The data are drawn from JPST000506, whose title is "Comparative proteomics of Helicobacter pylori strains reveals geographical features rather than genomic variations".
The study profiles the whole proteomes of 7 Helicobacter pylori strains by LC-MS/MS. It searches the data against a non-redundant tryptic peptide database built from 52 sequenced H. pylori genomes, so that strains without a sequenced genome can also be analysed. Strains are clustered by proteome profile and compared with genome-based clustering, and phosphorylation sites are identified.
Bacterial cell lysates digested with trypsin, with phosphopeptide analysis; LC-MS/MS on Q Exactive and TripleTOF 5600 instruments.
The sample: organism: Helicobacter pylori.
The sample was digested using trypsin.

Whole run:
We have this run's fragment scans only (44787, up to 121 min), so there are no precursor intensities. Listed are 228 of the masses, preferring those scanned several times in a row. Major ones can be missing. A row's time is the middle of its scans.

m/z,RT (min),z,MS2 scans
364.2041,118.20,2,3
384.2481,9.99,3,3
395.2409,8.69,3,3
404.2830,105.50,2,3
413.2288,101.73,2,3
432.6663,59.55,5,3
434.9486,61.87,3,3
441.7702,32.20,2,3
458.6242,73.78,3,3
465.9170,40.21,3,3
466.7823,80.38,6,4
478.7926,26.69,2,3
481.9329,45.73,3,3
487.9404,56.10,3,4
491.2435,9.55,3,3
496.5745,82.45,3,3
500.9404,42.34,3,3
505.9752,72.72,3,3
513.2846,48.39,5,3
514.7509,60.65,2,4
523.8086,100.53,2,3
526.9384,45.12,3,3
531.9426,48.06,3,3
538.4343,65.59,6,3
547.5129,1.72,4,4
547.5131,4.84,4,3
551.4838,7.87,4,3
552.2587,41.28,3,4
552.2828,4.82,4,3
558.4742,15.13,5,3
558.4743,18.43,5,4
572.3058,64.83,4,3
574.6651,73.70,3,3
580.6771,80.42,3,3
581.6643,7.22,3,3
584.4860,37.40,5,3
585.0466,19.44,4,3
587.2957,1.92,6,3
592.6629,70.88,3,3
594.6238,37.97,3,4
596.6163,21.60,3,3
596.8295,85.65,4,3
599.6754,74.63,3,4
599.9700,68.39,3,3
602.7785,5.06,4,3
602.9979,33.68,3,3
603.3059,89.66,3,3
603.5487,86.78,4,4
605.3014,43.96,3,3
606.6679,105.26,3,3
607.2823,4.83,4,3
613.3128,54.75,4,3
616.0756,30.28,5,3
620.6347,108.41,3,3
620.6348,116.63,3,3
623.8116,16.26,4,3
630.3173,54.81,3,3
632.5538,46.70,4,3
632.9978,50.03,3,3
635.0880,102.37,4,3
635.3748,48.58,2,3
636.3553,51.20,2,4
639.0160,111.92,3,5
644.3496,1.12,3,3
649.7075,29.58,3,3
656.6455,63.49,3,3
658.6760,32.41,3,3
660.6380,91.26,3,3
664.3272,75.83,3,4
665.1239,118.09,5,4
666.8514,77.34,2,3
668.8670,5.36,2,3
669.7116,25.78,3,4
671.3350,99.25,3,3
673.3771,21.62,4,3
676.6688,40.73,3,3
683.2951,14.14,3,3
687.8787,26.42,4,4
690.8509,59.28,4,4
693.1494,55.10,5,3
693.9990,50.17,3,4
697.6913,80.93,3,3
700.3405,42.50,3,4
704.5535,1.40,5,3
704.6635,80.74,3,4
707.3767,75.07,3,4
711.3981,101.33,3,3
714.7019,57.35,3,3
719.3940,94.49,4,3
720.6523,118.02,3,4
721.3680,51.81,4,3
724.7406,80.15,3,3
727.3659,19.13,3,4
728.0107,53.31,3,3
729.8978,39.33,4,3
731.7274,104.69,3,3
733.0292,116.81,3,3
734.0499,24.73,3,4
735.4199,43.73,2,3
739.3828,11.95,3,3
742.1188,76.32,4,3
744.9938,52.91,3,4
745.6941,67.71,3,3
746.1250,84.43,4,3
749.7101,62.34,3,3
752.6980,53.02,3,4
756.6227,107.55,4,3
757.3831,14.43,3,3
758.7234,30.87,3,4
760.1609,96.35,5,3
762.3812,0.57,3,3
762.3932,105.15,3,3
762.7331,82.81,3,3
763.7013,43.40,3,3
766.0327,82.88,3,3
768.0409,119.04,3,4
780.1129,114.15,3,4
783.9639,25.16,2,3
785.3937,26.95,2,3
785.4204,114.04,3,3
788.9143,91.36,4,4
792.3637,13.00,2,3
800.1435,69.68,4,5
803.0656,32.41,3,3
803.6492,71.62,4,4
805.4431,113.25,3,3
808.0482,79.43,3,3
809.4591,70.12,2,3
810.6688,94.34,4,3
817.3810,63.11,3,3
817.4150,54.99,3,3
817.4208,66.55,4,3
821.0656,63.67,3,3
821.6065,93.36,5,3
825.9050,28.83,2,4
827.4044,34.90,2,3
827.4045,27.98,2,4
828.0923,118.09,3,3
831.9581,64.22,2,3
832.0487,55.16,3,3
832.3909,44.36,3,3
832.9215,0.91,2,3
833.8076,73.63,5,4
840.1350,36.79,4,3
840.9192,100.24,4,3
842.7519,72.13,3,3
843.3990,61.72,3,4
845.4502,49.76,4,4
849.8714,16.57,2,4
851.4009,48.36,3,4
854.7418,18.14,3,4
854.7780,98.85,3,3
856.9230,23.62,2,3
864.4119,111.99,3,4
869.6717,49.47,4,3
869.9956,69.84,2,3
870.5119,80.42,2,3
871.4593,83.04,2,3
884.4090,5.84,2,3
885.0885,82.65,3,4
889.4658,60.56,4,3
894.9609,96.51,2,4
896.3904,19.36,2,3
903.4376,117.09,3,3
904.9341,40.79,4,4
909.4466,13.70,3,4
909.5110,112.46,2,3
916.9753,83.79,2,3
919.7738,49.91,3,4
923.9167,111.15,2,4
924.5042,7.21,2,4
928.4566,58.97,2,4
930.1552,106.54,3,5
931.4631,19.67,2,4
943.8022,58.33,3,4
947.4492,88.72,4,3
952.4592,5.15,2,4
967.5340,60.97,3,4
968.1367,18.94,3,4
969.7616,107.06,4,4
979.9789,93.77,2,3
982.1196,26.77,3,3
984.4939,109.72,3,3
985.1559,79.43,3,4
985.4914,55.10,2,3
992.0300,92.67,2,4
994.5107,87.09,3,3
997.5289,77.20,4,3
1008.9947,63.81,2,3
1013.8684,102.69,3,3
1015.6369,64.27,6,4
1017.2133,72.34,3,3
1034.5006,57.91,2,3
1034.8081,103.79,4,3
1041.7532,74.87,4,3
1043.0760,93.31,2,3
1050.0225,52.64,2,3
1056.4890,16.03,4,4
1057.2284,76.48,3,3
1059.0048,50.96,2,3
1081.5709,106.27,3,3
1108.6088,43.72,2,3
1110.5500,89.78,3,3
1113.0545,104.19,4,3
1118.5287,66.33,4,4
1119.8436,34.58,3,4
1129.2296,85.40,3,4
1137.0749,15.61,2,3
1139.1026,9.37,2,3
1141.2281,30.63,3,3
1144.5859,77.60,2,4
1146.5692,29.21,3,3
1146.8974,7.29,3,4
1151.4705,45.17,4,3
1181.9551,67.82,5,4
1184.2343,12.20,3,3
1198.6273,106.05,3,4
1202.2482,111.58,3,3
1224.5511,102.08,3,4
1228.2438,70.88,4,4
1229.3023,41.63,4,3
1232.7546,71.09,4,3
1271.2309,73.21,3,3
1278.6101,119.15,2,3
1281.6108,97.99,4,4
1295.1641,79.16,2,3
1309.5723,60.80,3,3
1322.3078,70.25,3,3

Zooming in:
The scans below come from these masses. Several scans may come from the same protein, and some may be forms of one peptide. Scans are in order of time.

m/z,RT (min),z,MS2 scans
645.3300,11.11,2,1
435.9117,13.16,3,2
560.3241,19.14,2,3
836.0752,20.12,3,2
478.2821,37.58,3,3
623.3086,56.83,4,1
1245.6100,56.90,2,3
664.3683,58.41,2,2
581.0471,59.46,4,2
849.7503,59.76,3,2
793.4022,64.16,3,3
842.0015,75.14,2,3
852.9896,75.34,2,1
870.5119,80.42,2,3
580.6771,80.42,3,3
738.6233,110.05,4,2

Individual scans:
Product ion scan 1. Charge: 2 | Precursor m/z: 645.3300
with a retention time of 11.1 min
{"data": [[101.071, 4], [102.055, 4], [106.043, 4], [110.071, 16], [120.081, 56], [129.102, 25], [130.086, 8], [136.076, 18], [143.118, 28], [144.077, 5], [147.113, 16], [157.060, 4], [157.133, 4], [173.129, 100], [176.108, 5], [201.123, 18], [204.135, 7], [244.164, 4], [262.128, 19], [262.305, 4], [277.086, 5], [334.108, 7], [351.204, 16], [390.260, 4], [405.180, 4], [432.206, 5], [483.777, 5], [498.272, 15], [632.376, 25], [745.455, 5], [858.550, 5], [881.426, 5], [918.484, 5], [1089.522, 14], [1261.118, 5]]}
Assignment: SLGNSSFVFFGK
Confidence in the match: 0.99
Other possibilities: none
Fragment ions:
120.08: imm(F)
129.10: y1-H2O+
130.09: y1-NH3+
147.11: y1+
173.13: a2+
201.12: b2+
204.14: y2+
351.20: y3+
498.27: y4+
918.48: y8+
1089.52: y10+

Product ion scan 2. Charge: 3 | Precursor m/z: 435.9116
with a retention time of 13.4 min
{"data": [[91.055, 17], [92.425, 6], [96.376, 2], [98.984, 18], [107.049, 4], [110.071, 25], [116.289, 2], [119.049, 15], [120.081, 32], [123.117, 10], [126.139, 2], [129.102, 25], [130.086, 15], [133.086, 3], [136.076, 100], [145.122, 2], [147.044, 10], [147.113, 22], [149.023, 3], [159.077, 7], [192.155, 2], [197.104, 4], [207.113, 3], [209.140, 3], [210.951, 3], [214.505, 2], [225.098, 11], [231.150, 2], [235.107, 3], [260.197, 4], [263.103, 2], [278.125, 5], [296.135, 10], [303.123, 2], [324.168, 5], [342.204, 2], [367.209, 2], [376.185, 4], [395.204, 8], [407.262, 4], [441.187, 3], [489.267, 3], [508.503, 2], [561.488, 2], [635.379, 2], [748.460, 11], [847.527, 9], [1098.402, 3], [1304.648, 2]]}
Assignment: YASHVLLDFLK
Confidence in the match: 0.99
Other possibilities: none
Fragment ions:
110.07: imm(H)
120.08: imm(F)
129.10: y1-H2O+
130.09: y1-NH3+
136.08: imm(Y)
147.11: y1+
159.08: internal AS
197.10: internal SH-CO
207.11: a2+
225.10: internal SH
235.11: b2+
260.20: y2+
263.10: internal DF
278.13: internal ASH-H2O
296.14: internal ASH
324.17: internal SHV
342.20: internal LLD
376.19: internal LDF
395.20: internal ASHV
407.26: y3+
441.19: b4-H2O+
489.27: internal LLDF
635.38: y5+
748.46: y6+
847.53: y7+

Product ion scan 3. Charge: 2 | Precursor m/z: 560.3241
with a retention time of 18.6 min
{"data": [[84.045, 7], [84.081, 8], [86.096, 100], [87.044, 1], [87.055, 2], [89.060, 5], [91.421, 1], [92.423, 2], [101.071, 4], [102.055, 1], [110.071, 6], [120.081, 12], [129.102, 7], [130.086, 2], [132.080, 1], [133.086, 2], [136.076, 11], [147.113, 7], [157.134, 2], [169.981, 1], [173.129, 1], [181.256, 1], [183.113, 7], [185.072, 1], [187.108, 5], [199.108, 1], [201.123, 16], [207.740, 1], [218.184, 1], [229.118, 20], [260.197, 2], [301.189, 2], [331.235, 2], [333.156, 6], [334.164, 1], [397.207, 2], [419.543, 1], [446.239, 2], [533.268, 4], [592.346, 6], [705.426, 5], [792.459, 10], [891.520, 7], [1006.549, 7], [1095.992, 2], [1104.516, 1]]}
Assignment: IDVSLFNAIK
Confidence in the match: 0.99
Other possibilities: none
Fragment ions:
84.08: imm(K-NH3)
86.10: imm(L/I)
87.06: imm(N)
120.08: imm(F)
129.10: y1-H2O+
130.09: y1-NH3+
147.11: y1+
187.11: internal VS
201.12: a2+
229.12: b2+
260.20: y2+
331.24: y3+
333.16: internal FNA
397.21: b4-H2O+
446.24: internal LFNA
592.35: y5+
705.43: y6+
792.46: y7+
891.52: y8+
1006.55: y9+

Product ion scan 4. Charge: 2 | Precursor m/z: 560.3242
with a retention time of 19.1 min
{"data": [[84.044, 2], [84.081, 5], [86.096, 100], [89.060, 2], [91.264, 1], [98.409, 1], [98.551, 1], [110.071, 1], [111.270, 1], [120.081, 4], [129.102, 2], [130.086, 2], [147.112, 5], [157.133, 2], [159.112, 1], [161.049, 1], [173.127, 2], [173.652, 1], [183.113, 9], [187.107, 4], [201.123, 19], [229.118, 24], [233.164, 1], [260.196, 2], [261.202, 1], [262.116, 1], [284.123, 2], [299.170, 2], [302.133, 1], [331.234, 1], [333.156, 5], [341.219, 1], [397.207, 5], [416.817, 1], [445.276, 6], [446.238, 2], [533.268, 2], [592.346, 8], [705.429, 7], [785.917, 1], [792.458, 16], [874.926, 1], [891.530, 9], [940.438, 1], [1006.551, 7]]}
Same precursor as scan 3. Recurring here: that scan's y1+, y2+, y3+, y5+, y6+, y7+, y8+ and y9+.
Assignment: IDVSLFNAIK
Confidence in the match: 0.99
Other possibilities: none
Fragment ions:
84.08: imm(K-NH3)
86.10: imm(L/I)
120.08: imm(F)
129.10: y1-H2O+
130.09: y1-NH3+
147.11: y1+
159.11: internal VS-CO
187.11: internal VS
201.12: a2+
229.12: b2+
260.20: y2+
262.12: internal FN
284.12: internal DVS-H2O
299.17: internal NAI
302.13: internal DVS
331.23: y3+
333.16: internal FNA
397.21: b4-H2O+
445.28: y4+
446.24: internal LFNA
592.35: y5+
705.43: y6+
792.46: y7+
891.53: y8+
1006.55: y9+

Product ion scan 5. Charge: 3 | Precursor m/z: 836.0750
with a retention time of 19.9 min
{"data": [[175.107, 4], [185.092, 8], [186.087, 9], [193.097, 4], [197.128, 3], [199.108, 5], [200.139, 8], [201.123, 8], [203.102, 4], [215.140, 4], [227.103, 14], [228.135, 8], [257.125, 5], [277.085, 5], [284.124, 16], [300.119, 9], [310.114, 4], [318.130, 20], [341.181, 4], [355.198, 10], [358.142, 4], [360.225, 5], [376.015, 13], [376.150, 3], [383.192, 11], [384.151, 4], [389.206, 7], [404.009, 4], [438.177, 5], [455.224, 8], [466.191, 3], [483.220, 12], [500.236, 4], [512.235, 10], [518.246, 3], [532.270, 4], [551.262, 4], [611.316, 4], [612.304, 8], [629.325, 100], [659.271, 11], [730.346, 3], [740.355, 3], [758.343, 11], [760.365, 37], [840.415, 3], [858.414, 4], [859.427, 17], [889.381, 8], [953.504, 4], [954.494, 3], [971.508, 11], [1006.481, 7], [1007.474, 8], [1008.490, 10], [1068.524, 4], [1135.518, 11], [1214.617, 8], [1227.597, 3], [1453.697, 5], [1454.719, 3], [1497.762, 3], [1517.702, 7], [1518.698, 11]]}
Assignment: TTDVTGSITLPEGVEM[+15.9949]VMPGDNVK
Confidence in the match: 0.90
Other possibilities: none
Fragment ions:
175.11: a2+
185.09: b2-H2O+
197.13: internal IT-H2O
199.11: internal PE-CO
201.12: internal VT
203.10: b2+
215.14: internal IT
227.10: internal PE
277.09: internal EM[+15.9949]
284.12: internal PEG
300.12: b3-H2O+
318.13: b3+
360.23: y3+
383.19: internal PEGV
384.15: internal PGDN
483.22: internal PGDNV
500.24: b5-H2O+
512.24: internal PEGVE
518.25: b5+
532.27: y5+
611.32: y6-H2O+
612.30: y6-NH3+
629.33: y6+
659.27: internal PEGVEM[+15.9949]
760.37: y7+
858.41: b9-H2O+
859.43: y8+
971.51: b10-H2O+
1006.48: y9+
1135.52: y10+
1227.60: y12-CH4SO+
1453.70: y14-CH4SO+
1517.70: y14+
1518.70: y14+ 13C

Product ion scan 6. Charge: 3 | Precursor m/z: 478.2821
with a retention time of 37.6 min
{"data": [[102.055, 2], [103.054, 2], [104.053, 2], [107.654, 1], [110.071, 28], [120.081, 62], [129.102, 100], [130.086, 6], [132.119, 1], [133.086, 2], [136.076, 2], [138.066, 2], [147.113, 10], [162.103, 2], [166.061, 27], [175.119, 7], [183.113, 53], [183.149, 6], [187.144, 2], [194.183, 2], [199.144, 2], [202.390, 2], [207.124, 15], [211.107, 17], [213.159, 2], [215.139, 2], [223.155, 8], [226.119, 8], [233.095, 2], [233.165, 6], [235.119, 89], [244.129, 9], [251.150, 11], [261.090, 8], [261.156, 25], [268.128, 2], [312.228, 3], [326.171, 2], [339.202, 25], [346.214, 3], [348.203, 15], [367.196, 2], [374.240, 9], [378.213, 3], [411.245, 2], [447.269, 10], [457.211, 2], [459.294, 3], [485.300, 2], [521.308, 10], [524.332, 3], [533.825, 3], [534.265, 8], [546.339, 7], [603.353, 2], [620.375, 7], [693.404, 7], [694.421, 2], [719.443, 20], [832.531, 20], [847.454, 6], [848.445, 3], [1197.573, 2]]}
Assignment: [-17.0265]-QVGVPHIVVFLNK
Confidence in the match: 0.99
Other possibilities: none
Fragment ions:
110.07: imm(H)
120.08: imm(F)
129.10: y1-H2O+
130.09: y1-NH3+
147.11: y1+
183.11: a2+
199.14: internal VV
207.12: internal PH-CO
211.11: b2+
213.16: internal IV
223.16: internal HI-CO
235.12: internal PH
244.13: y2-NH3+
251.15: internal HI
261.16: y2+
268.13: b3+
312.23: internal IVV
339.20: a4+
346.21: internal VVF
348.20: internal PHI
367.20: b4+
374.24: y3+
447.27: internal VPHI
459.29: internal IVVF
485.30: y8++
521.31: y4+
533.83: y9++
546.34: internal PHIVV
603.35: y5-NH3+
620.38: y5+
693.40: internal PHIVVF
719.44: y6+
832.53: y7+

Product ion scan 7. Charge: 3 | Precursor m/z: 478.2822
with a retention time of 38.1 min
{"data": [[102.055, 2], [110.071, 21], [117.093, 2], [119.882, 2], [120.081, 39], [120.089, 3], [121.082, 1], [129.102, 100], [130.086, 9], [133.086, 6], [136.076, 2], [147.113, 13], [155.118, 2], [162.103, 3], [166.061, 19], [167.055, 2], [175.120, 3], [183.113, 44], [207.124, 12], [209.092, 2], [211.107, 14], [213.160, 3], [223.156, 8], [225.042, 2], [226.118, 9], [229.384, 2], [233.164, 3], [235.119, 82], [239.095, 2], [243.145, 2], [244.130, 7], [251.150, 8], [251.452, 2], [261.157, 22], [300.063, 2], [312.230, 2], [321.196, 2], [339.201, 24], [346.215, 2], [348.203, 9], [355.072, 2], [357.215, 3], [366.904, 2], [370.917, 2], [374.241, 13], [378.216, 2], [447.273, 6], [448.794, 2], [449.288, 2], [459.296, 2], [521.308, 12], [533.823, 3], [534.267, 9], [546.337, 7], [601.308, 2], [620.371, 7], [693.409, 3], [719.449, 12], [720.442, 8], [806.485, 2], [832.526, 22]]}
Same precursor as scan 6. Shared peaks include scan 6's y1+, y2+, y3+, y4+, y5+, y6+, y7+ and y9++.
Assignment: [-17.0265]-QVGVPHIVVFLNK
Confidence in the match: 0.99
Other possibilities: none
Fragment ions:
110.07: imm(H)
120.08: imm(F)
129.10: y1-H2O+
130.09: y1-NH3+
147.11: y1+
183.11: a2+
211.11: b2+
243.15: y2-H2O+
244.13: y2-NH3+
261.16: y2+
312.23: internal IVV
346.22: internal VVF
348.20: internal PHI
357.22: y3-NH3+
374.24: y3+
447.27: internal VPHI
449.29: internal HIVV
459.30: internal IVVF
521.31: y4+
533.82: y9++
546.34: internal PHIVV
601.31: b6+
620.37: y5+
693.41: internal PHIVVF
719.45: y6+
832.53: y7+

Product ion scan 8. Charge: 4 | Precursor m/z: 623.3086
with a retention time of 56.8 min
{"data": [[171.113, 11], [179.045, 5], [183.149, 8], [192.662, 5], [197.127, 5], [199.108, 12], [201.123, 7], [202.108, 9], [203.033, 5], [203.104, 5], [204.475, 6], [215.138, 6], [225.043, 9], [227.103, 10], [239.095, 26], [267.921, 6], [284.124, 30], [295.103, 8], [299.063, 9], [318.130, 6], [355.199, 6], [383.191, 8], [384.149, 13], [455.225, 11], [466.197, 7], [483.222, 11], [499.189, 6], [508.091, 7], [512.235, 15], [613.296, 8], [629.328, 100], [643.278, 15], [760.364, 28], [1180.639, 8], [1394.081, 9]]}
Against scan 5, this peptide measures about 16.00 Da lighter. Recurring here: scan 5's b2+, b3+, y6+ and y7+.
Assignment: TTDVTGSITLPEGVEMVMPGDNVK
Confidence in the match: 0.60
Other possibilities: none
Fragment ions:
203.10: b2+
284.12: internal PEG
318.13: b3+
383.19: internal PEGV
384.15: internal PGDN
483.22: internal PGDNV
512.24: internal PEGVE
629.33: y6+
643.28: internal PEGVEM
760.36: y7+

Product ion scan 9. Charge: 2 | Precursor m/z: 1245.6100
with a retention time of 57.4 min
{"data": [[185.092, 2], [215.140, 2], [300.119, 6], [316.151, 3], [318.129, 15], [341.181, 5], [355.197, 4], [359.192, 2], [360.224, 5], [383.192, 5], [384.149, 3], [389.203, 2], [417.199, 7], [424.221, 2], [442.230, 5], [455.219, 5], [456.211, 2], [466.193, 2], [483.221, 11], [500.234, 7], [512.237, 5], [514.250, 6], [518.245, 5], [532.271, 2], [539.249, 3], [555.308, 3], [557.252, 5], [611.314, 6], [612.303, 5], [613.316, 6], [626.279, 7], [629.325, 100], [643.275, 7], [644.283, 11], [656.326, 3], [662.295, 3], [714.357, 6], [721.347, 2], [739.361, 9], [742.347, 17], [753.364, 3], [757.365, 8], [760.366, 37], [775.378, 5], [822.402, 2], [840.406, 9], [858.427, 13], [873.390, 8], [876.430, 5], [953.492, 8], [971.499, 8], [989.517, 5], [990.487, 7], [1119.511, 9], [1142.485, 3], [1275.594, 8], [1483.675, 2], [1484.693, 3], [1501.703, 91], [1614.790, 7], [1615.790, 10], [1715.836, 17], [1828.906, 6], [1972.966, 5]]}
Compared with scan 5, this peptide measures about 16.00 Da lighter. Recurring here: scan 5's b3+, b5+, y3+, y5+, y6+ and y7+. Shifted by that mass: scan 5's y9+ to 990.49, y10+ to 1119.51, y14+ to 1501.70.
Assignment: TTDVTGSITLPEGVEMVMPGDNVK
Confidence in the match: 0.99
Other possibilities: none
Fragment ions:
185.09: b2-H2O+
215.14: internal IT
300.12: b3-H2O+
316.15: internal TDV
318.13: b3+
359.19: internal TGSI
360.22: y3+
383.19: internal PEGV
384.15: internal PGDN
389.20: a4+
417.20: b4+
483.22: internal PGDNV
500.23: b5-H2O+
512.24: internal PEGVE
518.25: b5+
532.27: y5+
557.25: b6-H2O+
611.31: y6-H2O+
612.30: y6-NH3+
629.33: y6+
643.28: internal PEGVEM
644.28: b7-H2O+
662.30: b7+
742.35: y7-H2O+
757.37: b8-H2O+
760.37: y7+
775.38: b8+
858.43: y16++
876.43: b9+
971.50: b10-H2O+
989.52: b10+
990.49: y9+
1119.51: y10+
1275.59: y12+
1483.68: y14-H2O+
1484.69: y14-NH3+
1501.70: y14+
1614.79: y15+
1615.79: y15+ 13C
1715.84: y16+
1828.91: y17+
1972.97: y19+

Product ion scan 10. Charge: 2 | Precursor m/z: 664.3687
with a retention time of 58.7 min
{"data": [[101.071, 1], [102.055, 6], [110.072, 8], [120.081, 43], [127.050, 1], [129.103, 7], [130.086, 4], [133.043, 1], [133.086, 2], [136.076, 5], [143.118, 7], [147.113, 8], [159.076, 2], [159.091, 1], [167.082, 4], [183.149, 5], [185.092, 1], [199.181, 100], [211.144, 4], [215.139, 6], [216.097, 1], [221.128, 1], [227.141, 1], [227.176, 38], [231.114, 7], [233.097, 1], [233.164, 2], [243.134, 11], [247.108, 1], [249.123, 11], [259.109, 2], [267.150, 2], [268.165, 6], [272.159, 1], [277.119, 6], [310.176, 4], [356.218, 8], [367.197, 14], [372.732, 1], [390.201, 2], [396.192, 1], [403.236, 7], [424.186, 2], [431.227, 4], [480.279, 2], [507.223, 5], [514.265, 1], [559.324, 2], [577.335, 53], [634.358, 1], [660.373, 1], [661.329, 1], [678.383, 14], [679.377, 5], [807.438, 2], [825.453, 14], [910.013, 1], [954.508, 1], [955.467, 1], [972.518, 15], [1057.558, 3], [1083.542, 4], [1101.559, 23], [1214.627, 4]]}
Assignment: IIEFFTPLGYK
Confidence in the match: 0.99
Other possibilities: none
Fragment ions:
102.06: imm(E)
120.08: imm(F)
129.10: y1-H2O+
130.09: y1-NH3+
136.08: imm(Y)
147.11: y1+
183.15: internal PL-CO
199.18: a2+
211.14: internal PL
215.14: internal IE-CO
221.13: internal FT-CO
227.18: b2+
231.11: internal FT-H2O
243.13: internal IE
249.12: internal FT
259.11: internal EF-H2O
268.17: internal PLG
277.12: internal EF
310.18: y2+
356.22: b3+
367.20: y3+
390.20: internal IEF
396.19: internal FFT
424.19: internal EFF
431.23: internal PLGY
480.28: y4+
577.34: y5+
660.37: y6-H2O+
678.38: y6+
807.44: y7-H2O+
825.45: y7+
954.51: y8-H2O+
972.52: y8+
1083.54: y9-H2O+
1101.56: y9+

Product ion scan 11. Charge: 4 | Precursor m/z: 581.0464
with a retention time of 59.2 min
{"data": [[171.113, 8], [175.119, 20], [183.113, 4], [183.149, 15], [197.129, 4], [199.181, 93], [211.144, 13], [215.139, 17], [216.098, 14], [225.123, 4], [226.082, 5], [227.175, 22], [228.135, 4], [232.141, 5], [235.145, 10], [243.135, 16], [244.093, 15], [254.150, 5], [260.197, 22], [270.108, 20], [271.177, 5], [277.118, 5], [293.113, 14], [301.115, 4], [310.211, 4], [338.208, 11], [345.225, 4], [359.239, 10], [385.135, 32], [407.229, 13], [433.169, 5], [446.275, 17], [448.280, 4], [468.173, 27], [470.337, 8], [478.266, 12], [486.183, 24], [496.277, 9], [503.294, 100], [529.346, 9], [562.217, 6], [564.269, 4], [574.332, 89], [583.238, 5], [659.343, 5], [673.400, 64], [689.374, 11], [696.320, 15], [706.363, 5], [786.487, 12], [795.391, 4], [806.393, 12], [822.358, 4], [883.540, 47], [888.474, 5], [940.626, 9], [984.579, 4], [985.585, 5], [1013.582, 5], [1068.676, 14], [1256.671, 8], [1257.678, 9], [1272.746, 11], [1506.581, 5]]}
Assignment: ELLSAYEFPGDDTPIVAGSALR
Confidence in the match: 0.99
Other possibilities: none
Fragment ions:
171.11: internal VA
175.12: y1+
183.15: internal PI-CO
199.18: internal LL-CO
211.14: internal PI
215.14: a2+
216.10: internal AGS
225.12: b2-H2O+
227.18: internal LL
228.14: internal VAG
243.14: b2+
270.11: internal PGD
271.18: y2-NH3+
277.12: internal EF
293.11: internal YE
310.21: internal PIV
338.21: b3-H2O+
359.24: y3+
385.14: internal PGDD
446.28: y4+
486.18: internal PGDDT
496.28: b5-H2O+
503.29: y5+
574.33: y6+
583.24: internal PGDDTP
659.34: b6-H2O+
673.40: y7+
786.49: y8+
806.39: b7+
883.54: y9+
984.58: y10+
985.59: y10+ 13C

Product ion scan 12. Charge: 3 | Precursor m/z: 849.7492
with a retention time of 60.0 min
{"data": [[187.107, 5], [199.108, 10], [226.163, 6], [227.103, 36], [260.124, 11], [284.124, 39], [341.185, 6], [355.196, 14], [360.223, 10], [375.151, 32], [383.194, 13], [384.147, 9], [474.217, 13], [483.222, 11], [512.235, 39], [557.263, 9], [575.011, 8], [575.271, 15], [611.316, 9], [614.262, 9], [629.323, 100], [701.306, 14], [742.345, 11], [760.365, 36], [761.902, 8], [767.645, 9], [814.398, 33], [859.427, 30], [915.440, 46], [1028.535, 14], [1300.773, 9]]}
Assignment: [+57.0215]-TTDVTGSITLPEGVEMVMPGDNVK
Confidence in the match: 0.35
Other possibilities: none
Fragment ions:
199.11: internal PE-CO
227.10: internal PE
260.12: b2+
284.12: internal PEG
360.22: y3+
375.15: b3+
383.19: internal PEGV
384.15: internal PGDN
474.22: b4+
483.22: internal PGDNV
512.24: internal PEGVE
575.27: b5+
611.32: y6-H2O+
629.32: y6+
701.31: b7-H2O+
742.35: y7-H2O+
760.37: y7+
814.40: b8-H2O+
859.43: y8+
915.44: b9-H2O+
1028.54: b10-H2O+

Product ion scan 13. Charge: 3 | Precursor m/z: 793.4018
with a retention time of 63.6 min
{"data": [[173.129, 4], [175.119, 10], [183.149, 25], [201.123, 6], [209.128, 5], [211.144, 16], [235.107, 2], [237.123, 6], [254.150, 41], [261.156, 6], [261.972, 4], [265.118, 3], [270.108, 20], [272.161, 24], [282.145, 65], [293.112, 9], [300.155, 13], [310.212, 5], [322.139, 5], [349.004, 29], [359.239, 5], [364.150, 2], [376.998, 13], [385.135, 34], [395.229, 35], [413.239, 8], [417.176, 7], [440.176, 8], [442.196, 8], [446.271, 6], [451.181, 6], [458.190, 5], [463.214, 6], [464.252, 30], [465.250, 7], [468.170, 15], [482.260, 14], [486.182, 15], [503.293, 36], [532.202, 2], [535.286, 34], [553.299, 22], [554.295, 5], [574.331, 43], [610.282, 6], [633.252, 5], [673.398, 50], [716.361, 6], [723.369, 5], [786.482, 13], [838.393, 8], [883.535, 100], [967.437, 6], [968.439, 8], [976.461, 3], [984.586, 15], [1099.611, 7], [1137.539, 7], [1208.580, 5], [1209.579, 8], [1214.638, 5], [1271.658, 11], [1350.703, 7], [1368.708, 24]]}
Assignment: [+57.0215]-ELLSAYEFPGDDTPIVAGSALR
Confidence in the match: 0.40
Other possibilities: E[+57.0215]LLSAYEFPGDDTPIVAGSALR [0.25]
Fragment ions, assuming the first:
173.13: internal LS-CO
175.12: y1+
183.15: internal PI-CO
201.12: internal LS
211.14: internal PI
235.11: internal AY
265.12: internal YE-CO
270.11: internal PGD
272.16: a2+
282.15: b2-H2O+
293.11: internal YE
300.16: b2+
310.21: internal PIV
322.14: internal SAY
359.24: y3+
364.15: internal AYE
385.14: internal PGDD
395.23: b3-H2O+
413.24: b3+
417.18: internal FPGD
446.27: y4+
451.18: internal SAYE
482.26: b4-H2O+
486.18: internal PGDDT
503.29: y5+
553.30: b5-H2O+
574.33: y6+
673.40: y7+
716.36: b6-H2O+
786.48: y8+
883.54: y9+
984.59: y10+
1099.61: y11+
1214.64: y12+
1271.66: y13+
1350.70: y14-H2O+
1368.71: y14+

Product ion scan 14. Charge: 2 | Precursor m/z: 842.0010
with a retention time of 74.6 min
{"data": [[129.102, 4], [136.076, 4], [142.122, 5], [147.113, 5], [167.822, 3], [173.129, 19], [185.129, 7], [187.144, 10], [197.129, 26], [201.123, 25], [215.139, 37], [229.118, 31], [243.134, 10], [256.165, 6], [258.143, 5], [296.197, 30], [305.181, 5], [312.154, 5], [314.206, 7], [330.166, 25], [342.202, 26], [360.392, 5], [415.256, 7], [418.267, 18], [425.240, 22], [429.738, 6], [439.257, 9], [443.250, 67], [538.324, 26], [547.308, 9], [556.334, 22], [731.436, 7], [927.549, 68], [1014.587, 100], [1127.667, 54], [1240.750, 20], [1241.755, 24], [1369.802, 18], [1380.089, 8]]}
Assignment: ITVELISPVALELGTK
Confidence in the match: 0.99
Other possibilities: none
Fragment ions:
129.10: y1-H2O+
147.11: y1+
173.13: internal TV-CO
185.13: internal AL
187.14: a2+
197.13: b2-H2O+
201.12: internal TV
215.14: b2+
229.12: internal VE
243.13: internal EL
296.20: b3-H2O+
305.18: y3+
312.15: internal TVE-H2O
314.21: b3+
330.17: internal TVE
342.20: internal VEL
415.26: a4+
418.27: y4+
425.24: b4-H2O+
443.25: b4+
538.32: b5-H2O+
547.31: y5+
556.33: b5+
731.44: y7+
927.55: y9+
1014.59: y10+
1127.67: y11+
1240.75: y12+
1241.76: y12+ 13C
1369.80: y13+

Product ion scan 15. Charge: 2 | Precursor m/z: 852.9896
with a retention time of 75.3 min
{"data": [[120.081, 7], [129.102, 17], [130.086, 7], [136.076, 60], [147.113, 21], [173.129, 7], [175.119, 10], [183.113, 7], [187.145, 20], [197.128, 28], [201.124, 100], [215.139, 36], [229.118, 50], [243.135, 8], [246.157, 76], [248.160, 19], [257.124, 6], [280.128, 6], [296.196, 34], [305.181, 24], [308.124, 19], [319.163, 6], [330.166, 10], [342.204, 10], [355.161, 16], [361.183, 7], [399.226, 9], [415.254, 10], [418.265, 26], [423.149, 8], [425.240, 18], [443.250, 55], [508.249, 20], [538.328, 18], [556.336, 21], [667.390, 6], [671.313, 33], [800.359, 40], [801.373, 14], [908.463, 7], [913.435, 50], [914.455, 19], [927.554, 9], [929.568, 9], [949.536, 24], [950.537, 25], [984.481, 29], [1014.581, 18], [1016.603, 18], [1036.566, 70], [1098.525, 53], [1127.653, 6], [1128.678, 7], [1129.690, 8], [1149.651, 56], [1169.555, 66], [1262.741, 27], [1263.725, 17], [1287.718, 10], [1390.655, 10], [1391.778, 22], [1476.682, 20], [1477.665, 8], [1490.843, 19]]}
Relative to scan 14, the neutral mass is about 21.98 Da heavier. The peaks in common include that scan's b2+, b4+, b5+, y1+, y3+ and y4+. Shifted by that mass: scan 14's y9+ to 949.54, y10+ to 1036.57, y11+ to 1149.65, y12+ to 1262.74, y13+ to 1391.78.
Assignment: ITVELISPVALELGTK and a sodium ion in place of a proton (+21.982 Da), position not fixed by the fragments
Confidence in the match: 0.90
Other possibilities: none
Fragment ions:
129.10: y1-H2O+
130.09: y1-NH3+
147.11: y1+
187.15: a2+
197.13: b2-H2O+
215.14: b2+
248.16: y2+
296.20: b3-H2O+
305.18: y3+
330.17: internal TVE
342.20: internal VEL
415.25: a4+
418.27: y4+
425.24: b4-H2O+
443.25: b4+
538.33: b5-H2O+
556.34: b5+
949.54: y9+
950.54: y9+ 13C
1036.57: y10+
1149.65: y11+
1262.74: y12+
1287.72: b12+
1391.78: y13+
1490.84: y14+

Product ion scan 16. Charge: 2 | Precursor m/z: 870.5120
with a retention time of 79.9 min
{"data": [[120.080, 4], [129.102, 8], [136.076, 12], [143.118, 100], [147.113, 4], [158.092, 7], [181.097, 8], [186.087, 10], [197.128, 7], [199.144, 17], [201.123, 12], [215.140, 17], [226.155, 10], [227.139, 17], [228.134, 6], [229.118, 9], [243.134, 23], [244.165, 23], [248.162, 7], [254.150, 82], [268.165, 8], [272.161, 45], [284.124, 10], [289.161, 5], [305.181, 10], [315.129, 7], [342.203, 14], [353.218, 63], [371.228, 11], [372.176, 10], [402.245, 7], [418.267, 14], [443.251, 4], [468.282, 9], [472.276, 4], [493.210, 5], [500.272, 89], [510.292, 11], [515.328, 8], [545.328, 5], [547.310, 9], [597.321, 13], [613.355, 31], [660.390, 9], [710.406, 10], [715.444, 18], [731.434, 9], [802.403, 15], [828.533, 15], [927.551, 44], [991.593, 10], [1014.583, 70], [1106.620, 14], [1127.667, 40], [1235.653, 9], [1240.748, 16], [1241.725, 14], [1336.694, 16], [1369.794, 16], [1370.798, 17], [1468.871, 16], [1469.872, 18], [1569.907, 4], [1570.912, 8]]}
Against scan 14, this peptide measures about 57.02 Da heavier. Recurring here: that scan's y4+, y5+, y7+, y9+, y10+, y11+, y12+ and y13+. Moved by the same mass: that scan's b2+ to 272.16, b3+ to 371.23, b4+ to 500.27, b5+ to 613.36.
Assignment: [+57.0215]-ITVELISPVALELGTK
Confidence in the match: 0.85
Other possibilities: none
Fragment ions:
129.10: y1-H2O+
143.12: a1+
147.11: y1+
197.13: internal PV
201.12: internal TV
215.14: internal EL-CO
229.12: internal VE
243.13: internal EL
244.17: a2+
248.16: y2+
254.15: b2-H2O+
268.17: internal PVA
272.16: b2+
305.18: y3+
342.20: internal VEL
353.22: b3-H2O+
371.23: b3+
418.27: y4+
443.25: internal TVEL
472.28: a4+
500.27: b4+
510.29: internal PVALE
547.31: y5+
613.36: b5+
660.39: y6+
731.43: y7+
927.55: y9+
991.59: b9-H2O+
1014.58: y10+
1127.67: y11+
1240.75: y12+
1369.79: y13+
1370.80: y13+ 13C
1468.87: y14+
1469.87: y14+ 13C
1569.91: y15+
1570.91: y15+ 13C

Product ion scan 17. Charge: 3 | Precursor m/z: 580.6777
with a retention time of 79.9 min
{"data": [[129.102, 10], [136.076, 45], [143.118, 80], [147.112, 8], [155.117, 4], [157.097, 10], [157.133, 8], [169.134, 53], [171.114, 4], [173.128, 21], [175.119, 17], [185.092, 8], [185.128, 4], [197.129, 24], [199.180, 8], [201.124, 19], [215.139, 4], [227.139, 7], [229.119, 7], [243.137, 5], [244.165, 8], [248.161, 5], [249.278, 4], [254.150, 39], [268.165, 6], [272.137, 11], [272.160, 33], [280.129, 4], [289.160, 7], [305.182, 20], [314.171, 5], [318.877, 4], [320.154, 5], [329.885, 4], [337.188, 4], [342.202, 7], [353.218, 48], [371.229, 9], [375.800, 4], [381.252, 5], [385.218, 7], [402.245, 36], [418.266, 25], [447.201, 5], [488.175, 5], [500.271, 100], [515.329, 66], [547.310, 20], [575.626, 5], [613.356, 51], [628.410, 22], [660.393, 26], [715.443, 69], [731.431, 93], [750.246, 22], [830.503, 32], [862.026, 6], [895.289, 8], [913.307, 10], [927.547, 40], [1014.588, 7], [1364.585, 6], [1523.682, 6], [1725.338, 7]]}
Same neutral mass as scan 16, at another charge and at about the same time. Recurring here: scan 16's y2+, y3+, y4+, y5+, y6+, y7+, y9+ and y10+.
Assignment: [+57.0215]-ITVELISPVALELGTK
Confidence in the match: 0.90
Other possibilities: none
Fragment ions:
129.10: y1-H2O+
143.12: a1+
147.11: y1+
157.10: internal SP-CO
157.13: internal AL-CO
169.13: internal PV-CO
171.11: b1+
185.09: internal SP
185.13: internal AL
197.13: internal PV
201.12: y4-NH3++
229.12: internal VE
244.17: a2+
248.16: y2+
254.15: b2-H2O+
268.17: internal PVA
272.16: b2+
305.18: y3+
314.17: internal ALE
342.20: internal VEL
353.22: b3-H2O+
371.23: b3+
381.25: internal PVAL
418.27: y4+
500.27: b4+
547.31: y5+
613.36: b5+
660.39: y6+
731.43: y7+
830.50: y8+
927.55: y9+
1014.59: y10+

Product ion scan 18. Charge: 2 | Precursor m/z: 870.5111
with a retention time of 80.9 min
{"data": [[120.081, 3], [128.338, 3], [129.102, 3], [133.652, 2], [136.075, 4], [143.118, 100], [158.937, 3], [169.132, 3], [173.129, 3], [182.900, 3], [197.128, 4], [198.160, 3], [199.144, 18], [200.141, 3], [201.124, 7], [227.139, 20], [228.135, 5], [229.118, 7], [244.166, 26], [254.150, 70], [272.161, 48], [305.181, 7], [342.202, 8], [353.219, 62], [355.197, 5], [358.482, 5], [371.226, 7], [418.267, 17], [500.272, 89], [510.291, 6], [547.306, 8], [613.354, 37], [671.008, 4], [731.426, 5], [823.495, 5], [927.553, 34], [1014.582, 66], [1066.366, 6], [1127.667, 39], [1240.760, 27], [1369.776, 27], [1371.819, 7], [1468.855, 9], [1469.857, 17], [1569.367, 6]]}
The same precursor as scan 16. Recurring here: scan 16's y5+, y7+, y9+, y10+, y11+, y12+, y13+ and y14+.
Assignment: [+57.0215]-ITVELISPVALELGTK
Confidence in the match: 0.75
Other possibilities: none
Fragment ions:
129.10: y1-H2O+
143.12: a1+
169.13: internal PV-CO
173.13: internal TV-CO
197.13: internal PV
201.12: internal TV
229.12: internal VE
244.17: a2+
254.15: b2-H2O+
272.16: b2+
305.18: y3+
342.20: internal VEL
353.22: b3-H2O+
355.20: internal SPVA
371.23: b3+
418.27: y4+
500.27: b4+
510.29: internal PVALE
547.31: y5+
613.35: b5+
731.43: y7+
927.55: y9+
1014.58: y10+
1127.67: y11+
1240.76: y12+
1369.78: y13+
1468.86: y14+

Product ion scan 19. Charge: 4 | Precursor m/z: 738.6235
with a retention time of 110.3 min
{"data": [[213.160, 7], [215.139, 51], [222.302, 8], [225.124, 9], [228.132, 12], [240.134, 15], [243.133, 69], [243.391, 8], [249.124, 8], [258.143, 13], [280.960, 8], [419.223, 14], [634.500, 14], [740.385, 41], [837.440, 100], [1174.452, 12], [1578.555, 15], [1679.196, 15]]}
Assignment: LEIGSLVEDDFHNFSALNLPPYHPAR
Confidence in the match: 0.60
Other possibilities: none
Fragment ions:
213.16: internal LV
215.14: a2+
225.12: b2-H2O+
228.13: internal LN
240.13: internal IGS-H2O
243.13: b2+
258.14: internal IGS
419.22: y7++
740.39: y6+
837.44: y7+

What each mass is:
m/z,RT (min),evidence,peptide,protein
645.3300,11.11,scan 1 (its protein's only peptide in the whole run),SLGNSSFVFFGK,Outer membrane family protein (A0A438ZQ07) (rests on one peptide)
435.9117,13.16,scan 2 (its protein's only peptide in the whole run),YASHVLLDFLK,"Nucleoside 5-triphosphatase RdgB (DHAPTP, dITP,XTP-specific) (A0A0D3RKX8) (rests on one peptide)"
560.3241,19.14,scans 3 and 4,IDVSLFNAIK,pheS
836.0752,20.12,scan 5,TTDVTGSITLPEGVEM[+15.9949]VMPGDNVK,tuf
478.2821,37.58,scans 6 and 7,[-17.0265]-QVGVPHIVVFLNK,tuf
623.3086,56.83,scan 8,TTDVTGSITLPEGVEMVMPGDNVK (uncertain),"tuf, if the peptide is right"
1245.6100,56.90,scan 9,TTDVTGSITLPEGVEMVMPGDNVK,tuf
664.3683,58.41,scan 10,IIEFFTPLGYK,pheS
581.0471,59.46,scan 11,ELLSAYEFPGDDTPIVAGSALR,tuf
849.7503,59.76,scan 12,[+57.0215]-TTDVTGSITLPEGVEMVMPGDNVK (only a guess),"tuf, if the peptide is right"
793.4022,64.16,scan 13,[+57.0215]-ELLSAYEFPGDDTPIVAGSALR (only a guess),"tuf, if the peptide is right"
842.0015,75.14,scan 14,ITVELISPVALELGTK,tuf
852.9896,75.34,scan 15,"ITVELISPVALELGTK, carrying a sodium ion in place of a proton (+21.982 Da) at an undetermined site",tuf
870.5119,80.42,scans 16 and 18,[+57.0215]-ITVELISPVALELGTK,tuf
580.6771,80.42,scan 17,[+57.0215]-ITVELISPVALELGTK,tuf
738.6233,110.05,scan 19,LEIGSLVEDDFHNFSALNLPPYHPAR (uncertain),"pheS, if the peptide is right"

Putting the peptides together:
- Scans 3, 4 and 10: 2 peptides of Phenylalanine--tRNA ligase alpha subunit (pheS, P56146). These scans cover residues 85-94 and 108-118 of its 328 residues. Scan 19 may belong here too.
- Scans 5, 6, 7, 9, 11, 14, 15, 16 and 17: 4 peptides of Elongation factor Tu (tuf, P56003). These scans cover residues 125-137, 156-177 and 340-379 of its 399 residues. Scans 8, 12, 13 and 18 may belong here too.